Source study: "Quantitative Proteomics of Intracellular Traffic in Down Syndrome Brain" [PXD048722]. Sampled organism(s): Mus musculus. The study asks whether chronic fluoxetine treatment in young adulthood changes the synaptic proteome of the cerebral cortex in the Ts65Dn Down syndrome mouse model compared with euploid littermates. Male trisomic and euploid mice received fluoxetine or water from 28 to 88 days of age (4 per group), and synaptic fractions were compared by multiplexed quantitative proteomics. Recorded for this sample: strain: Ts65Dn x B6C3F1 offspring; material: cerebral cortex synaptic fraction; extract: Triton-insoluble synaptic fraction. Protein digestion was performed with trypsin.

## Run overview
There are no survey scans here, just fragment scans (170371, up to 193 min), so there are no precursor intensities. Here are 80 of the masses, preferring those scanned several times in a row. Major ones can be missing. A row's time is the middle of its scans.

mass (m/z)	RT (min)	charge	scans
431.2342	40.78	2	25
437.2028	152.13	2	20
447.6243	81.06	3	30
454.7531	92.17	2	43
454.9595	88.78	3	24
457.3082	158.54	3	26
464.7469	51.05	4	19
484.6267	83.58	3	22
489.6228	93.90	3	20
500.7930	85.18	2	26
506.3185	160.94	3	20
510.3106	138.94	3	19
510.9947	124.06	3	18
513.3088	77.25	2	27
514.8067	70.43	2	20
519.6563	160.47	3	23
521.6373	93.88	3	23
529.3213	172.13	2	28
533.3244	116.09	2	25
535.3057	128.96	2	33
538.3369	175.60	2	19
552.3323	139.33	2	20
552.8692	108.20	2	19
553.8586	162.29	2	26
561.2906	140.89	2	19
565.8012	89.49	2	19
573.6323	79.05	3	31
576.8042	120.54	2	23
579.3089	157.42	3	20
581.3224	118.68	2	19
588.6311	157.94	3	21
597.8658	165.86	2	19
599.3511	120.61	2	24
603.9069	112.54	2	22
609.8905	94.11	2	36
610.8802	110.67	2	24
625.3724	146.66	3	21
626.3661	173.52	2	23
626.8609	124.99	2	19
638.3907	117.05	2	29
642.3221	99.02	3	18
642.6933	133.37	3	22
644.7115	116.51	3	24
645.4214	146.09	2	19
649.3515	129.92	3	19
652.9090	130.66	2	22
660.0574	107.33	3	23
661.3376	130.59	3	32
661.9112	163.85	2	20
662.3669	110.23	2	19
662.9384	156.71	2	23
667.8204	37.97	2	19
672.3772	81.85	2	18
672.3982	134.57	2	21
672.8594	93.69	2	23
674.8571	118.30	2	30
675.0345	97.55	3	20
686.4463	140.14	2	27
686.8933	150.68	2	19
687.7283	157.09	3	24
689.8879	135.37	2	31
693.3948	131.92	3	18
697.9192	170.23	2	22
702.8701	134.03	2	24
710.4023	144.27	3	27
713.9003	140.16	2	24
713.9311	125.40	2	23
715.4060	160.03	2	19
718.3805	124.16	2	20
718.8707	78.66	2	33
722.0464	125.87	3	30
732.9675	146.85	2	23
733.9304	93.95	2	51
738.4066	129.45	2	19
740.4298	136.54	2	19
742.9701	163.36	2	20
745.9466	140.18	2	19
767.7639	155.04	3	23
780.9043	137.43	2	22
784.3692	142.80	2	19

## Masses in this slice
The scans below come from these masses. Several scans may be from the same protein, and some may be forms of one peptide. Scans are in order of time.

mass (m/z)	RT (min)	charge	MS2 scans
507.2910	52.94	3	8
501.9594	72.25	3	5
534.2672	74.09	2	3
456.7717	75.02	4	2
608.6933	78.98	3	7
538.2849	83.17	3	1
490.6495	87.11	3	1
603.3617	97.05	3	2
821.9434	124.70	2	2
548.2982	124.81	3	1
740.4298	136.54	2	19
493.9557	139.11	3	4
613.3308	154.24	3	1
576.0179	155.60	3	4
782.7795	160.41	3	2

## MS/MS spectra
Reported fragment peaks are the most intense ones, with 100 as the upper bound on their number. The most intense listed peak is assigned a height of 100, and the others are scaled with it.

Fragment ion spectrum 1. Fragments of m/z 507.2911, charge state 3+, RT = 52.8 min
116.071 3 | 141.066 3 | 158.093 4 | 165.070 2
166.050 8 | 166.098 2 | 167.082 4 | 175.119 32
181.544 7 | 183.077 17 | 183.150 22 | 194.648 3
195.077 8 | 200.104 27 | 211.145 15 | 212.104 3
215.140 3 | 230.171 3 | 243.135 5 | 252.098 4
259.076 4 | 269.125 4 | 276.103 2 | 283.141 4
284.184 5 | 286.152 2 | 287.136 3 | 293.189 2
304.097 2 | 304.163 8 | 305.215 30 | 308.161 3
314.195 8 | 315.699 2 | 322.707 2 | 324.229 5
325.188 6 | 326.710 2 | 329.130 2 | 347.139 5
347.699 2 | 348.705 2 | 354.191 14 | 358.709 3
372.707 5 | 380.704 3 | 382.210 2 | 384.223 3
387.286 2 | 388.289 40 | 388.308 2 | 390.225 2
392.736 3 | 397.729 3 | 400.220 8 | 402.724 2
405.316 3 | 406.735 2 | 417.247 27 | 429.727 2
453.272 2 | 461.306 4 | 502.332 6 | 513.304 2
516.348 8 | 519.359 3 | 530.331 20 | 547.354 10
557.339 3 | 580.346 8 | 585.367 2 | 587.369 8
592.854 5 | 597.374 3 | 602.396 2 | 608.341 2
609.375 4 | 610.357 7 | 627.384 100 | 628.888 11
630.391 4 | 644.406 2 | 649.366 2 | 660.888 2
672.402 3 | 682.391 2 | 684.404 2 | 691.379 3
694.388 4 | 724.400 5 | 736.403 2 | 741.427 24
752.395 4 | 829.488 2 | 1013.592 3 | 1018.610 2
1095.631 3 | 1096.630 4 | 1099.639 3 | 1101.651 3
Interpretation: AQM[+15.9949]K[+304.2071]NPILER
Estimated probability: 99%
Protein: Syntaxin-binding protein 1 (Stxbp1, O08599)
Ions assigned:
  175.119 y1 +R
  304.163 y2 +E
  417.247 y3 +L
  530.331 y4 +I
  627.384 y5 +P
  314.195 y5^2
  741.427 y6 +N
  587.369 y7^2 +K[+304.2071]
  660.888 y8^2 +M[+15.9949]
  200.104 b2 +AQ
  347.139 b3 +M[+15.9949]
  390.225 b4^2 +K[+304.2071]
  158.093 y1-NH3
  286.152 y2-H2O
  287.136 y2-NH3
  400.220 y3-NH3
  513.304 y4-NH3
  609.375 y5-H2O
  610.357 y5-NH3
  724.400 y6-NH3
  628.888 y8-CH4SO^2
  183.077 b2-NH3
  283.141 b3-CH4SO
  329.130 b3-H2O
  829.488 b5-CH4SO
  183.150 int(PI-CO)
  211.145 int(PI)
  212.104 int(NP)
  215.140 int(LE-CO)
  243.135 int(LE)
  276.103 int(QM[+15.9949])
  324.229 int(PIL)
  325.188 int(NPI)
  453.272 int(PILE)
  519.359 int(K[+304.2071]N-CO)
  547.354 int(K[+304.2071]N)
  580.346 int(M[+15.9949]K[+304.2071])
  644.406 int(K[+304.2071]NP)
  694.388 int(M[+15.9949]K[+304.2071]N)
  305.215 whole tag

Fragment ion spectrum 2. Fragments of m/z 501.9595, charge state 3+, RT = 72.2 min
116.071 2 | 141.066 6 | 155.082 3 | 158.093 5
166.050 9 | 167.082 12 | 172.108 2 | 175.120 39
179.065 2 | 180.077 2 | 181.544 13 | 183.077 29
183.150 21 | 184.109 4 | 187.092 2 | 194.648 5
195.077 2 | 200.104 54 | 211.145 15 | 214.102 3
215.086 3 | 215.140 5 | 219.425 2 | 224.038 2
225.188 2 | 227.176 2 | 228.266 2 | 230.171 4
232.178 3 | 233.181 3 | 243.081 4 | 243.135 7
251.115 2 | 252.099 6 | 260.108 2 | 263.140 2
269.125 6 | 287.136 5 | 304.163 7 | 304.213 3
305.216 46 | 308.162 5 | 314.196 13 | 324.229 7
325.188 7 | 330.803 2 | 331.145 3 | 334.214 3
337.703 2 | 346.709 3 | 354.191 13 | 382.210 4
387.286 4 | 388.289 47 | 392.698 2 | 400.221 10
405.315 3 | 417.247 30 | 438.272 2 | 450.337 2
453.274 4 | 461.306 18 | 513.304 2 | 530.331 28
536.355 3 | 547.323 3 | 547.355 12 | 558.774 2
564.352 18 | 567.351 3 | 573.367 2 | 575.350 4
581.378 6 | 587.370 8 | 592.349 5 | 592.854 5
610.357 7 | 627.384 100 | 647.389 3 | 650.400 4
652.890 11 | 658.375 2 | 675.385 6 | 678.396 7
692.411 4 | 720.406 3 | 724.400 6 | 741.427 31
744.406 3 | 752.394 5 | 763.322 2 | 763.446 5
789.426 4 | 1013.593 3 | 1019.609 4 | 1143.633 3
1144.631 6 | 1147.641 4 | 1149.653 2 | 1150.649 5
Against scan 1, this peptide measures about 15.99 Da lighter. The peaks in common include that scan's y1, y2, y3, y4, y5, y5^2, y6 and y7^2. Moved by the same mass, divided by the ion's charge: that scan's b3 to 331.145, y8^2 to 652.890.
Interpretation: AQMK[+304.2071]NPILER
Estimated probability: 99%
Protein: Syntaxin-binding protein 1 (Stxbp1, O08599)
Ions assigned:
  175.120 y1 +R
  304.163 y2 +E
  417.247 y3 +L
  530.331 y4 +I
  627.384 y5 +P
  314.196 y5^2
  741.427 y6 +N
  587.370 y7^2 +K[+304.2071]
  652.890 y8^2 +M
  200.104 b2 +AQ
  331.145 b3 +M
  763.446 b4 +K[+304.2071]
  158.093 y1-NH3
  287.136 y2-NH3
  400.221 y3-NH3
  513.304 y4-NH3
  610.357 y5-NH3
  724.400 y6-NH3
  183.077 b2-NH3
  592.349 b8-NH3^2
  172.108 a2
  183.150 int(PI-CO)
  211.145 int(PI)
  215.140 int(LE-CO)
  227.176 int(IL)
  243.135 int(LE)
  260.108 int(QM)
  324.229 int(PIL)
  325.188 int(NPI)
  438.272 int(NPIL)
  453.274 int(PILE)
  536.355 int(MK[+304.2071]-CO)
  547.355 int(K[+304.2071]N)
  564.352 int(MK[+304.2071])
  678.396 int(MK[+304.2071]N)
  692.411 int(QMK[+304.2071])
  305.216 whole tag
  592.854 b8-NH3^2 isotope

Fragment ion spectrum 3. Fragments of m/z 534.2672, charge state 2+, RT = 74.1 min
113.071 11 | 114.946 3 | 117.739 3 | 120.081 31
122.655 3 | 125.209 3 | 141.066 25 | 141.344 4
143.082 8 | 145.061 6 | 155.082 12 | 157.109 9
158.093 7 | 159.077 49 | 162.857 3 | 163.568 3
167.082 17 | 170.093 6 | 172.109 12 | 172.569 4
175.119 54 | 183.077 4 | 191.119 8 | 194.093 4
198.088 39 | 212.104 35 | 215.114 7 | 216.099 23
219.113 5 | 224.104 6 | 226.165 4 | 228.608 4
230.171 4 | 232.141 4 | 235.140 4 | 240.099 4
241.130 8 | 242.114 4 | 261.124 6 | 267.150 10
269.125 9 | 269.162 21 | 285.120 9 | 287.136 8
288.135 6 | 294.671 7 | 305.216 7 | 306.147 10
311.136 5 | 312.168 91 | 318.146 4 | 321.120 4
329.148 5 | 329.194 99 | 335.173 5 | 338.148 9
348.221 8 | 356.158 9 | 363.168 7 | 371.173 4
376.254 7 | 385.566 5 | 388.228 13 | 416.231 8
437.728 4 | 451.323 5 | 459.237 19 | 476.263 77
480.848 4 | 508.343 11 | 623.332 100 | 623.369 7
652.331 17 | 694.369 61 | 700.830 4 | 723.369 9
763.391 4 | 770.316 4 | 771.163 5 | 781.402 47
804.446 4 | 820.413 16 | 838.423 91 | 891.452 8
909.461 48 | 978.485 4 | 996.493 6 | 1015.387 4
Interpretation: no confident match

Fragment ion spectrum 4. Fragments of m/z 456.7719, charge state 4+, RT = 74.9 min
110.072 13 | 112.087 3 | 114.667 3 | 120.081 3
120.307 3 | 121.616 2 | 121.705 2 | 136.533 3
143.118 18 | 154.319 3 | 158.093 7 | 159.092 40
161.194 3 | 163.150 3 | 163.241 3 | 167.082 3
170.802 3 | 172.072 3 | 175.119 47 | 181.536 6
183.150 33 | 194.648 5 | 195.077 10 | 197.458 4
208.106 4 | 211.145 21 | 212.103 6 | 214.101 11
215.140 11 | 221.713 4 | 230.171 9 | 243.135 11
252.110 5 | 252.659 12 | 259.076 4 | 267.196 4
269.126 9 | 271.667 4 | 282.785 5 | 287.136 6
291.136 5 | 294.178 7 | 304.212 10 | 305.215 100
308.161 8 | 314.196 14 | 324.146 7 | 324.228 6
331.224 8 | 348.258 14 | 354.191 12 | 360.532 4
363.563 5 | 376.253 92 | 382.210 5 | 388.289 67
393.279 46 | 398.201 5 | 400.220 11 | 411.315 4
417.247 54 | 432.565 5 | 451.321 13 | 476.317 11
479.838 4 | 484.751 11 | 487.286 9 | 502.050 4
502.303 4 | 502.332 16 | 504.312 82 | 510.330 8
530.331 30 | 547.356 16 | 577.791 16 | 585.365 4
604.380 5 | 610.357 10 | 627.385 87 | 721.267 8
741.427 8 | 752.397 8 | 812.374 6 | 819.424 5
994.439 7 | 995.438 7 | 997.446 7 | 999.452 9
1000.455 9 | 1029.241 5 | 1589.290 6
Compared with scan 1, this peptide measures about 304.21 Da heavier. Shared peaks include scan 1's y1, y3, y4, y5, y5^2 and y6. Moved by the same mass: scan 1's b2 to 504.312.
Interpretation: [+304.2071]-AQM[+15.9949]K[+304.2071]NPILER
Estimated probability: 99%
Protein: Syntaxin-binding protein 1 (Stxbp1, O08599)
Ions assigned:
  175.119 y1 +R
  417.247 y3 +LE
  530.331 y4 +I
  627.385 y5 +P
  314.196 y5^2
  741.427 y6 +N
  376.253 b1 +[+304.2071]-A
  504.312 b2 +Q
  158.093 y1-NH3
  287.136 y2-NH3
  400.220 y3-NH3
  610.357 y5-NH3
  487.286 b2-NH3
  348.258 a1
  476.317 a2
  324.228 int(PIL)
  112.087 imm. R-NH3
  305.215 whole tag

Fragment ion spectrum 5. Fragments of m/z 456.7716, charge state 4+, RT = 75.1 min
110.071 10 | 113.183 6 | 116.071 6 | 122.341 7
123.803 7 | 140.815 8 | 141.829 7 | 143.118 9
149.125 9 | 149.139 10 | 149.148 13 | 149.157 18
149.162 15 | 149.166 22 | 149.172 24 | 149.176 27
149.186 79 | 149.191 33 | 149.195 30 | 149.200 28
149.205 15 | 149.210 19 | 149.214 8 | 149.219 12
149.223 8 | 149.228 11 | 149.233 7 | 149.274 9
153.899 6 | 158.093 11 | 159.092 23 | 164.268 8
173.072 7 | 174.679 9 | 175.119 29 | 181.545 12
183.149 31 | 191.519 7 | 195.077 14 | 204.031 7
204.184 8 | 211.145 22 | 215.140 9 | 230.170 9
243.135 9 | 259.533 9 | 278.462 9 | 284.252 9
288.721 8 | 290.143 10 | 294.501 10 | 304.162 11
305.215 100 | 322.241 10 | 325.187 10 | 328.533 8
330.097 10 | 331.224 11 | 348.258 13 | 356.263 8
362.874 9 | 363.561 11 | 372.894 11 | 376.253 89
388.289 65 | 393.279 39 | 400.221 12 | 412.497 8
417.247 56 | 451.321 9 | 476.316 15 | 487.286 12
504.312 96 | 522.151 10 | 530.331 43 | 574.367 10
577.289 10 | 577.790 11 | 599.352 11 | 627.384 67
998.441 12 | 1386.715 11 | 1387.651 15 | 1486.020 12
The same precursor as scan 4 and at about the same time. Recurring here: scan 4's b1, b2, y1, y3, y4 and y5.
Interpretation: [+304.2071]-AQM[+15.9949]K[+304.2071]NPILER
Estimated probability: 99%
Protein: Syntaxin-binding protein 1 (Stxbp1, O08599)
Ions assigned:
  175.119 y1 +R
  304.162 y2 +E
  417.247 y3 +L
  530.331 y4 +I
  627.384 y5 +P
  376.253 b1 +[+304.2071]-A
  504.312 b2 +Q
  599.352 b5^2 +M[+15.9949]K[+304.2071]N
  158.093 y1-NH3
  400.221 y3-NH3
  487.286 b2-NH3
  348.258 a1
  476.316 a2
  325.187 int(NPI)
  305.215 whole tag

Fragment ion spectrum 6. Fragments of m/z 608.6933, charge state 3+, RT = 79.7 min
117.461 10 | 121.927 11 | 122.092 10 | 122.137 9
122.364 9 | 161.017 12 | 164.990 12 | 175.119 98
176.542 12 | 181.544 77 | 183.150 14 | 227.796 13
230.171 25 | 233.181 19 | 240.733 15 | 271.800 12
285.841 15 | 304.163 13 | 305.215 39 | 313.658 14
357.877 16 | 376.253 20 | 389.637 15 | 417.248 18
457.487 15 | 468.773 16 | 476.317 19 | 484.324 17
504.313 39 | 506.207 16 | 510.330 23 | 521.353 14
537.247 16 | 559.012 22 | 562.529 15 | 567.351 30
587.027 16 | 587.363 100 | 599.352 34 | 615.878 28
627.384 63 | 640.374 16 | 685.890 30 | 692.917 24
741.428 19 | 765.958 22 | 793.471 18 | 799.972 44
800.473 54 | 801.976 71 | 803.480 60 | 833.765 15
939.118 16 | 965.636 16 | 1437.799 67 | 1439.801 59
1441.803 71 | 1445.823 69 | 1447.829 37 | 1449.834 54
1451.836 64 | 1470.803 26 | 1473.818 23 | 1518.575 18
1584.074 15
Same neutral mass as scan 4, at another charge, but 5 min later. Shared peaks include that scan's b1, b2, y1, y3, y5 and y6.
Interpretation: [+304.2071]-AQM[+15.9949]K[+304.2071]NPILER
Estimated probability: 99%
Protein: Syntaxin-binding protein 1 (Stxbp1, O08599)
Ions assigned:
  175.119 y1 +R
  304.163 y2 +E
  417.248 y3 +L
  627.384 y5 +PI
  741.428 y6 +N
  376.253 b1 +[+304.2071]-A
  504.313 b2 +Q
  599.352 b5^2 +M[+15.9949]K[+304.2071]N
  476.317 a2
  587.363 prec-CH4SO^3
  305.215 whole tag

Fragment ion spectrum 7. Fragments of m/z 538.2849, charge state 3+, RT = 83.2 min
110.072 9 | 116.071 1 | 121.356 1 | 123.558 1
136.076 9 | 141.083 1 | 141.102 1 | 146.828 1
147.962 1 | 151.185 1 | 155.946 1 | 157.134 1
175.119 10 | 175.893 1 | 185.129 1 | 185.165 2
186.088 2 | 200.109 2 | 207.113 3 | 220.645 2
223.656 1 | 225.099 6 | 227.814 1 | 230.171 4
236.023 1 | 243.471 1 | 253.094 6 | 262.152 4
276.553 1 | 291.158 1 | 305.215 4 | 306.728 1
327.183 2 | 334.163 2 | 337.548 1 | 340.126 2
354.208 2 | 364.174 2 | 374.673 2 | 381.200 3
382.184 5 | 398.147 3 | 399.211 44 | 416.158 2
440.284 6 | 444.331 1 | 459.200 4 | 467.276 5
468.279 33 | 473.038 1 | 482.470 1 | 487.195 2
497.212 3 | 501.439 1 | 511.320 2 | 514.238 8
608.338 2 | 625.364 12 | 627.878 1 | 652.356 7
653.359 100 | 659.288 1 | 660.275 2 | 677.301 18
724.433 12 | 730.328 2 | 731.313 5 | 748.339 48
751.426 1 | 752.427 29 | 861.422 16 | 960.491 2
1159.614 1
Interpretation: [+304.2071]-YANVIAYDHSR
Estimated probability: 99%
Protein: Receptor-type tyrosine-protein phosphatase delta (Ptprd, Q64487) (or a close relative)
Ions assigned:
  175.119 y1 +R
  262.152 y2 +S
  399.211 y3 +H
  200.109 y3^2
  514.238 y4 +D
  677.301 y5 +Y
  748.339 y6 +A
  374.673 y6^2
  861.422 y7 +I
  960.491 y8 +V
  468.279 b1 +[+304.2071]-Y
  653.359 b3 +AN
  752.427 b4 +V
  381.200 y3-H2O
  382.184 y3-NH3
  497.212 y4-NH3
  659.288 y5-H2O
  660.275 y5-NH3
  730.328 y6-H2O
  731.313 y6-NH3
  440.284 a1
  511.320 a2
  625.364 a3
  724.433 a4
  157.134 int(IA-CO)
  185.129 int(IA)
  186.088 int(AN)
  225.099 int(HS)
  253.094 int(DH)
  340.126 int(DHS)
  416.158 int(YDH)
  487.195 int(AYDH)
  110.072 imm. H
  136.076 imm. Y
  305.215 whole tag

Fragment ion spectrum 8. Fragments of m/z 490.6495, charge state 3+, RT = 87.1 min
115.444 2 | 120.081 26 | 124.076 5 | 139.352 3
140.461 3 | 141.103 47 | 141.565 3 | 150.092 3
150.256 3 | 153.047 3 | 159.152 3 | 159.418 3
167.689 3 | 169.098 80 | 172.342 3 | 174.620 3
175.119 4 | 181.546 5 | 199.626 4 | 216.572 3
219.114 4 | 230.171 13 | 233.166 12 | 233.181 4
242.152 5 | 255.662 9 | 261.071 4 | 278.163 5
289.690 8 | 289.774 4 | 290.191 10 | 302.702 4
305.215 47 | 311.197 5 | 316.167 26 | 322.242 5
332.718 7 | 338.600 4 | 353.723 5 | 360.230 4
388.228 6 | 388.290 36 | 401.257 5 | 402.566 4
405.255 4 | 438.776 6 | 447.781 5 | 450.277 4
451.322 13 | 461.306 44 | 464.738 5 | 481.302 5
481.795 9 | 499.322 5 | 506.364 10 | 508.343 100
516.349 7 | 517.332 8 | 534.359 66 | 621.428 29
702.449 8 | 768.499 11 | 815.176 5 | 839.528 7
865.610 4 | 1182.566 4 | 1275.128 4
Interpretation: TK[+304.2071]PAFIGK[+304.2071]
Estimated probability: 99%
Protein: Receptor-type tyrosine-protein phosphatase delta (Ptprd, Q64487)
Ions assigned:
  451.322 y1 +K[+304.2071]
  508.343 y2 +G
  621.428 y3 +I
  768.499 y4 +F
  839.528 y5 +A
  534.359 b2 +TK[+304.2071]
  702.449 b4 +PA
  302.702 y3-NH3^2
  516.349 b2-H2O
  517.332 b2-NH3
  506.364 a2
  316.167 int(PAF)
  120.081 imm. F
  305.215 whole tag

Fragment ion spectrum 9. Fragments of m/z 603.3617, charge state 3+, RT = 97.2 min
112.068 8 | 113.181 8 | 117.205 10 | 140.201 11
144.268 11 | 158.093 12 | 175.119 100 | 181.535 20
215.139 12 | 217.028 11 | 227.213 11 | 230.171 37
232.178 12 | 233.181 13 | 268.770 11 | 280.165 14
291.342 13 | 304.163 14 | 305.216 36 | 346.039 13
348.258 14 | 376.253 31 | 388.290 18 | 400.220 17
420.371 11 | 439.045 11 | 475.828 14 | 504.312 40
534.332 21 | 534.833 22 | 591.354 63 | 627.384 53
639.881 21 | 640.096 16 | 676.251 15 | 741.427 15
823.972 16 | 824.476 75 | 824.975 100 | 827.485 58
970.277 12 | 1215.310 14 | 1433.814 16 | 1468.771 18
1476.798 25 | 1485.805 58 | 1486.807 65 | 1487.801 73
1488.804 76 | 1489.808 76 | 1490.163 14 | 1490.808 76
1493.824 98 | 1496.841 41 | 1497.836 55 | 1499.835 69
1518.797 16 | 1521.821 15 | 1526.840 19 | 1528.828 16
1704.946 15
Compared with scan 2, the neutral mass is about 304.21 Da heavier. Recurring here: that scan's y1, y2, y5 and y6. Shifted by that mass: scan 2's b2 to 504.312.
Interpretation: [+304.2071]-AQMK[+304.2071]NPILER
Estimated probability: 99%
Protein: Syntaxin-binding protein 1 (Stxbp1, O08599)
Ions assigned:
  175.119 y1 +R
  304.163 y2 +E
  627.384 y5 +PIL
  741.427 y6 +N
  376.253 b1 +[+304.2071]-A
  504.312 b2 +Q
  534.332 b4^2 +MK[+304.2071]
  591.354 b5^2 +N
  639.881 b6^2 +P
  158.093 y1-NH3
  400.220 y3-NH3
  348.258 a1
  305.216 whole tag
  534.833 b4^2 isotope

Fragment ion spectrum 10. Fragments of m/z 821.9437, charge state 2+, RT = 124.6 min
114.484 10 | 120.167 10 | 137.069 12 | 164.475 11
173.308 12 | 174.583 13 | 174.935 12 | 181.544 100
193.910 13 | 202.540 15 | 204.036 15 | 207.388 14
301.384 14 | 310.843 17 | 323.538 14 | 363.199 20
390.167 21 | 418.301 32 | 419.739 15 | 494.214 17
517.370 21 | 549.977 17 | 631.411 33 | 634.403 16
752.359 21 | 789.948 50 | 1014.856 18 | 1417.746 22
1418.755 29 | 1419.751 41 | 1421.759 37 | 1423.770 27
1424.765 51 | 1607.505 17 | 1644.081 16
Interpretation: [+304.2071]-LVNIM[+15.9949]PYESTR
Estimated probability: 99%
Protein: Receptor-type tyrosine-protein phosphatase delta (Ptprd, Q64487)
Ions assigned:
  363.199 y3 +STR
  752.359 y6 +PYE
  418.301 b1 +[+304.2071]-L
  517.370 b2 +V
  631.411 b3 +N
  789.948 prec-CH4SO^2

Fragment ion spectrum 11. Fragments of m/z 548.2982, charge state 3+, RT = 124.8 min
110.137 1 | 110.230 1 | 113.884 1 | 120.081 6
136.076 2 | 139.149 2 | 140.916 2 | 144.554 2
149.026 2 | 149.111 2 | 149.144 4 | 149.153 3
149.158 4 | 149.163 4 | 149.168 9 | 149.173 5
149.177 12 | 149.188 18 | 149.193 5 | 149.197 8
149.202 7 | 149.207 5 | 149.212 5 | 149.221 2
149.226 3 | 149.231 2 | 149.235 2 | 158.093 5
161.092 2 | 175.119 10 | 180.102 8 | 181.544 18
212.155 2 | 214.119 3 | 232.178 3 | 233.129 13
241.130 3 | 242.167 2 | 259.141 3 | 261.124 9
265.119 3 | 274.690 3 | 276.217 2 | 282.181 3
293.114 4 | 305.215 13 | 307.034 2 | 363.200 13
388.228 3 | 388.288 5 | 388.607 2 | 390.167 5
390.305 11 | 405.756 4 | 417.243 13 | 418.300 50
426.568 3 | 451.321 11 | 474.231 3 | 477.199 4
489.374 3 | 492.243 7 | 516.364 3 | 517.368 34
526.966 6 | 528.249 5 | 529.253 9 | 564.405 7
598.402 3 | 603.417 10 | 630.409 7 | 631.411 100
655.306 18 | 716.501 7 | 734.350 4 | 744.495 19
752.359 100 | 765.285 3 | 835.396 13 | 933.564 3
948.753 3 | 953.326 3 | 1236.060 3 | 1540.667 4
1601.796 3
Same neutral mass as scan 10, in a different charge state and at about the same time. Shared peaks include that scan's b1, b2, b3, y3 and y6.
Interpretation: [+304.2071]-LVNIM[+15.9949]PYESTR
Estimated probability: 99%
Protein: Receptor-type tyrosine-protein phosphatase delta (Ptprd, Q64487)
Ions assigned:
  175.119 y1 +R
  363.200 y3 +ST
  492.243 y4 +E
  655.306 y5 +Y
  752.359 y6 +P
  418.300 b1 +[+304.2071]-L
  517.368 b2 +V
  631.411 b3 +N
  744.495 b4 +I
  158.093 y1-NH3
  259.141 y2-NH3
  474.231 y4-H2O
  734.350 y6-H2O
  835.396 y7-CH4SO
  390.305 a1
  489.374 a2
  603.417 a3
  716.501 a4
  526.966 prec-CH4SO^3
  214.119 int(VN)
  233.129 int(PY-CO)
  261.124 int(PY)
  265.119 int(YE-CO)
  293.114 int(YE)
  390.167 int(PYE)
  477.199 int(PYES)
  136.076 imm. Y
  305.215 whole tag

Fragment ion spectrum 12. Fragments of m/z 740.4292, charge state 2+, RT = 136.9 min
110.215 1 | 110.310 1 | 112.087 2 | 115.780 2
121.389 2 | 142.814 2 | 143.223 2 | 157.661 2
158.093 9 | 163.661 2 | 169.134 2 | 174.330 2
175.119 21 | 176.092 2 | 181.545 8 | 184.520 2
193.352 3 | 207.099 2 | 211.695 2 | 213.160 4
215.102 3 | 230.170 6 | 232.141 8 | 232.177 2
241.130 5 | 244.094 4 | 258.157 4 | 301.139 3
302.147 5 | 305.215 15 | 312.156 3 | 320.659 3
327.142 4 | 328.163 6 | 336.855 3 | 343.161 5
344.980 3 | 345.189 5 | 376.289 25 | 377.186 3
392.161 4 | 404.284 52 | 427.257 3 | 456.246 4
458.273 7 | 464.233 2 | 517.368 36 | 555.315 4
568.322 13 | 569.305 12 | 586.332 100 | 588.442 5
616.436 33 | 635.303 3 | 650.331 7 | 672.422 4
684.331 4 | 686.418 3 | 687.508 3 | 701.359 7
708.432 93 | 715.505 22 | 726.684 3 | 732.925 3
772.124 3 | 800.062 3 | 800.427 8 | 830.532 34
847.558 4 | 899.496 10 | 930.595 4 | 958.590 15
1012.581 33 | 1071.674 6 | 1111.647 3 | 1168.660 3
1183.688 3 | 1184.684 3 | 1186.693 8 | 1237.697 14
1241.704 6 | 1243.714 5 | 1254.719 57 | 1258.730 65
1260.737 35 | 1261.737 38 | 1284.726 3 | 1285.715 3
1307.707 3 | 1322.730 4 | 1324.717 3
Interpretation: [+304.2071]-VLVVDQLSM[+15.9949]R
Estimated probability: 99%
Protein: Syntaxin-binding protein 1 (Stxbp1, O08599)
Ions assigned:
  175.119 y1 +R
  650.331 y5
  404.284 b1 +[+304.2071]-V
  517.368 b2 +L
  616.436 b3 +V
  715.505 b4 +V
  830.532 b5 +D
  958.590 b6 +Q
  1071.674 b7 +L
  158.093 y1-NH3
  258.157 y2-CH4SO
  345.189 y3-CH4SO
  392.161 y3-NH3
  458.273 y4-CH4SO
  586.332 y5-CH4SO
  701.359 y6-CH4SO
  800.427 y7-CH4SO
  899.496 y8-CH4SO
  1012.581 y9-CH4SO
  376.289 a1
  588.442 a3
  687.508 a4
  930.595 a6
  708.432 prec-CH4SO^2
  343.161 int(VDQ)
  427.257 int(LVVD)
  456.246 int(VDQL)
  112.087 imm. R-NH3
  305.215 whole tag

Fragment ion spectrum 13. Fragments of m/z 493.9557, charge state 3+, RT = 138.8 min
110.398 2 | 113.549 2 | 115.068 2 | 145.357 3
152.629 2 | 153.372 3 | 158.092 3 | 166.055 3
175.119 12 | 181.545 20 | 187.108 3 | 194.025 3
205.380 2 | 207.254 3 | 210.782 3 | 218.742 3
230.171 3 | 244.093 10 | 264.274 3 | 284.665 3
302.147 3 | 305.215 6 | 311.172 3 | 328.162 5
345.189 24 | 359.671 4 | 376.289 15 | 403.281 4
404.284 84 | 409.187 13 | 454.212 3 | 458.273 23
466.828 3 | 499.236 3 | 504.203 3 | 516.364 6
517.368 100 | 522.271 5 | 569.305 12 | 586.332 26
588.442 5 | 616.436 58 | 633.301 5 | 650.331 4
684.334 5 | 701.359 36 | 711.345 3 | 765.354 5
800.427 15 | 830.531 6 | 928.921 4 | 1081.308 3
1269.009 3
The same neutral mass as scan 12, in a different charge state, but 2 min later. The peaks in common include that scan's b1, b2, b3, b5, y1 and y5.
Interpretation: [+304.2071]-VLVVDQLSM[+15.9949]R
Estimated probability: 99%
Protein: Syntaxin-binding protein 1 (Stxbp1, O08599)
Ions assigned:
  175.119 y1 +R
  409.187 y3 +SM[+15.9949]
  522.271 y4 +L
  650.331 y5 +Q
  765.354 y6 +D
  404.284 b1 +[+304.2071]-V
  517.368 b2 +L
  616.436 b3 +V
  830.531 b5 +VD
  158.092 y1-NH3
  345.189 y3-CH4SO
  458.273 y4-CH4SO
  586.332 y5-CH4SO
  633.301 y5-NH3
  701.359 y6-CH4SO
  800.427 y7-CH4SO
  376.289 a1
  588.442 a3
  244.093 int(DQ)
  305.215 whole tag

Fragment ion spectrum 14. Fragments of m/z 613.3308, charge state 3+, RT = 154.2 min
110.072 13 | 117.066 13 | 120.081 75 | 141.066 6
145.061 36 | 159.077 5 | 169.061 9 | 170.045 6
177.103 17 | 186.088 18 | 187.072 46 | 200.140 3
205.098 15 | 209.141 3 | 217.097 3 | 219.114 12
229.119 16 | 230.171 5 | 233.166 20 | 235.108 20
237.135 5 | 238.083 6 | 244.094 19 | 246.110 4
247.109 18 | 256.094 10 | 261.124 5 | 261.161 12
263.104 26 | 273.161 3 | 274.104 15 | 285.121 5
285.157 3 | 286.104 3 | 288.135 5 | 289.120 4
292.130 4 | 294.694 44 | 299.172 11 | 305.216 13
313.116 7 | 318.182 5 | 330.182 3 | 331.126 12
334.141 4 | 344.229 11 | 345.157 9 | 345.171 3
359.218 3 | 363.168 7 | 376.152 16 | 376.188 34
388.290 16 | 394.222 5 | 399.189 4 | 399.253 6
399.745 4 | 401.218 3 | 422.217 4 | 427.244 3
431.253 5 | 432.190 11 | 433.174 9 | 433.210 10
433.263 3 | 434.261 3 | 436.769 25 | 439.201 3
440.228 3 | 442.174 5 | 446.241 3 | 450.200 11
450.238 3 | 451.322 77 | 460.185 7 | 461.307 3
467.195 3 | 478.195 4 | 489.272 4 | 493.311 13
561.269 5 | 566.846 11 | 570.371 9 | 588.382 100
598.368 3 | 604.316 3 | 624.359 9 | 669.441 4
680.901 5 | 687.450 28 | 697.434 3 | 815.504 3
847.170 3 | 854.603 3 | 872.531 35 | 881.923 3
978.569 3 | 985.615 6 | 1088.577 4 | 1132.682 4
Interpretation: SGEGFIDFIGQVHK[+304.2071]
Estimated probability: 99%
Protein: Receptor-type tyrosine-protein phosphatase delta (Ptprd, Q64487) (or a close relative)
Ions assigned:
  451.322 y1 +K[+304.2071]
  588.382 y2 +H
  294.694 y2^2
  687.450 y3 +V
  344.229 y3^2
  815.504 y4 +Q
  872.531 y5 +G
  436.769 y5^2
  985.615 y6 +I
  493.311 y6^2
  1132.682 y7 +F
  566.846 y7^2
  624.359 y8^2 +D
  680.901 y9^2 +I
  145.061 b2 +SG
  274.104 b3 +E
  331.126 b4 +G
  478.195 b5 +F
  570.371 y2-H2O
  669.441 y3-H2O
  399.745 y4-NH3^2
  256.094 b3-H2O
  313.116 b4-H2O
  460.185 b5-H2O
  117.066 a2
  246.110 a3
  450.200 a5
  159.077 int(GE-CO)
  169.061 int(GE-H2O)
  177.103 int(GF-CO)
  186.088 int(GQ)
  187.072 int(GE)
  205.098 int(GF)
  209.141 int(VH-CO)
  229.119 int(ID)
  233.166 int(FI-CO)
  235.108 int(DF-CO)
  237.135 int(VH)
  244.094 int(GEG)
  261.161 int(FI)
  263.104 int(DF)
  285.157 int(GQV)
  299.172 int(IGQ)
  318.182 int(GFI)
  334.141 int(EGF)
  376.188 int(FID)
  422.217 int(GQVH)
  433.210 int(GFID)
  446.241 int(FIGQ)
  489.272 int(IDFI)
  110.072 imm. H
  120.081 imm. F
  305.216 whole tag

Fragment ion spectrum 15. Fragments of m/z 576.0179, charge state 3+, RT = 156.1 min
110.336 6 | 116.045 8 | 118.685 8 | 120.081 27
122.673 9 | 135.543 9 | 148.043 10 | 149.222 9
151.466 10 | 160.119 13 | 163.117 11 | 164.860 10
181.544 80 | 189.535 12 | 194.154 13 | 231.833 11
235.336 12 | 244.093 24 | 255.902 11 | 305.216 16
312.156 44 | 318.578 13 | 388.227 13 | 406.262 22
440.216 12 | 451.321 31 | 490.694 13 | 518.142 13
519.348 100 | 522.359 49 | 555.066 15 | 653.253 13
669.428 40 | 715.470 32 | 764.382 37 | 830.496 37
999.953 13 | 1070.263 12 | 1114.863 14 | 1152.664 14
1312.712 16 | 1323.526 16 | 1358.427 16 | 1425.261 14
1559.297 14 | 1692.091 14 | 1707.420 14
Interpretation: [+304.2071]-TLPVDQVFAK[+304.2071]
Estimated probability: 99%
Protein: Receptor-type tyrosine-protein phosphatase delta (Ptprd, Q64487)
Ions assigned:
  451.321 y1 +K[+304.2071]
  522.359 y2 +A
  669.428 y3 +F
  406.262 b1 +[+304.2071]-T
  519.348 b2 +L
  715.470 b4 +PV
  830.496 b5 +D
  312.156 int(PVD)
  440.216 int(PVDQ)
  120.081 imm. F
  305.216 whole tag

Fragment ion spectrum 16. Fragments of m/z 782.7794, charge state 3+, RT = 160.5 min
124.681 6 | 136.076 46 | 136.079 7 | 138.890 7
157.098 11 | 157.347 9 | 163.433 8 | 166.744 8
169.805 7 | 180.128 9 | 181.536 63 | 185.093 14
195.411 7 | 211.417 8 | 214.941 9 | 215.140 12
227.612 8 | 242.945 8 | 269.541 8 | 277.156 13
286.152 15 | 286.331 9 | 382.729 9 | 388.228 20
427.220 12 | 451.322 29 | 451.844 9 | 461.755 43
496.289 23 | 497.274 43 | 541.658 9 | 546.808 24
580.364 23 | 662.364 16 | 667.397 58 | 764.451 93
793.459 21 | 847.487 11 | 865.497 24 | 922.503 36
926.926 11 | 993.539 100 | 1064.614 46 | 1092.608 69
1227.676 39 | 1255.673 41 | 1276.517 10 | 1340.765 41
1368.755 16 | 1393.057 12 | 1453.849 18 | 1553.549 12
Interpretation: REPLPSLEAVYLITPSEK[+304.2071]
Estimated probability: 99%
Protein: Syntaxin-binding protein 1 (Stxbp1, O08599)
Ions assigned:
  451.322 y1 +K[+304.2071]
  580.364 y2 +E
  667.397 y3 +S
  764.451 y4 +P
  382.729 y4^2
  865.497 y5 +T
  286.152 b2 +RE
  496.289 b4 +PL
  793.459 b7 +PSL
  922.503 b8 +E
  461.755 b8^2
  993.539 b9 +A
  497.274 b9^2
  1092.608 b10 +V
  546.808 b10^2
  1255.673 b11 +Y
  1368.755 b12 +L
  847.487 y5-H2O
  662.364 b6-H2O
  388.228 b7-H2O^2
  1064.614 a10
  1227.676 a11
  1340.765 a12
  157.098 int(PS-CO)
  185.093 int(PS)
  215.140 int(IT)
  277.156 int(YL)
  427.220 int(PSLE)
  136.076 imm. Y

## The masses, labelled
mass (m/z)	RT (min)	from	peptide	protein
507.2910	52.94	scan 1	AQM[+15.9949]K[+304.2071]NPILER	Stxbp1
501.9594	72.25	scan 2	AQMK[+304.2071]NPILER	Stxbp1
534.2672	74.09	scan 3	not assigned	-
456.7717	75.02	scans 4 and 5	[+304.2071]-AQM[+15.9949]K[+304.2071]NPILER	Stxbp1
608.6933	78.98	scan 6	[+304.2071]-AQM[+15.9949]K[+304.2071]NPILER	Stxbp1
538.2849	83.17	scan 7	[+304.2071]-YANVIAYDHSR	Ptprd (or a close relative)
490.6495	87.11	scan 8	TK[+304.2071]PAFIGK[+304.2071]	Ptprd
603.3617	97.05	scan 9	[+304.2071]-AQMK[+304.2071]NPILER	Stxbp1
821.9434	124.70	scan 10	[+304.2071]-LVNIM[+15.9949]PYESTR	Ptprd
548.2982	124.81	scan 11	[+304.2071]-LVNIM[+15.9949]PYESTR	Ptprd
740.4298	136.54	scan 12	[+304.2071]-VLVVDQLSM[+15.9949]R	Stxbp1
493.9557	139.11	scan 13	[+304.2071]-VLVVDQLSM[+15.9949]R	Stxbp1
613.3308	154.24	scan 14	SGEGFIDFIGQVHK[+304.2071]	Ptprd (or a close relative)
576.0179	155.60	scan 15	[+304.2071]-TLPVDQVFAK[+304.2071]	Ptprd
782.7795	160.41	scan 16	REPLPSLEAVYLITPSEK[+304.2071]	Stxbp1

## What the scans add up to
- Scans 1, 2, 4, 5, 6, 9, 12, 13 and 16: 3 peptides of Syntaxin-binding protein 1 (Stxbp1, O08599). These scans cover residues 30-39, 65-82 and 162-171 of its 594 residues.
- Scans 7, 8, 10, 11, 14 and 15: 5 peptides of Receptor-type tyrosine-protein phosphatase delta (Ptprd, Q64487). These scans cover residues 1013-1022, 1110-1117, 1386-1396, 1675-1685 and 1816-1829 of its 1912 residues. 2 of the peptides could also come from a close relative.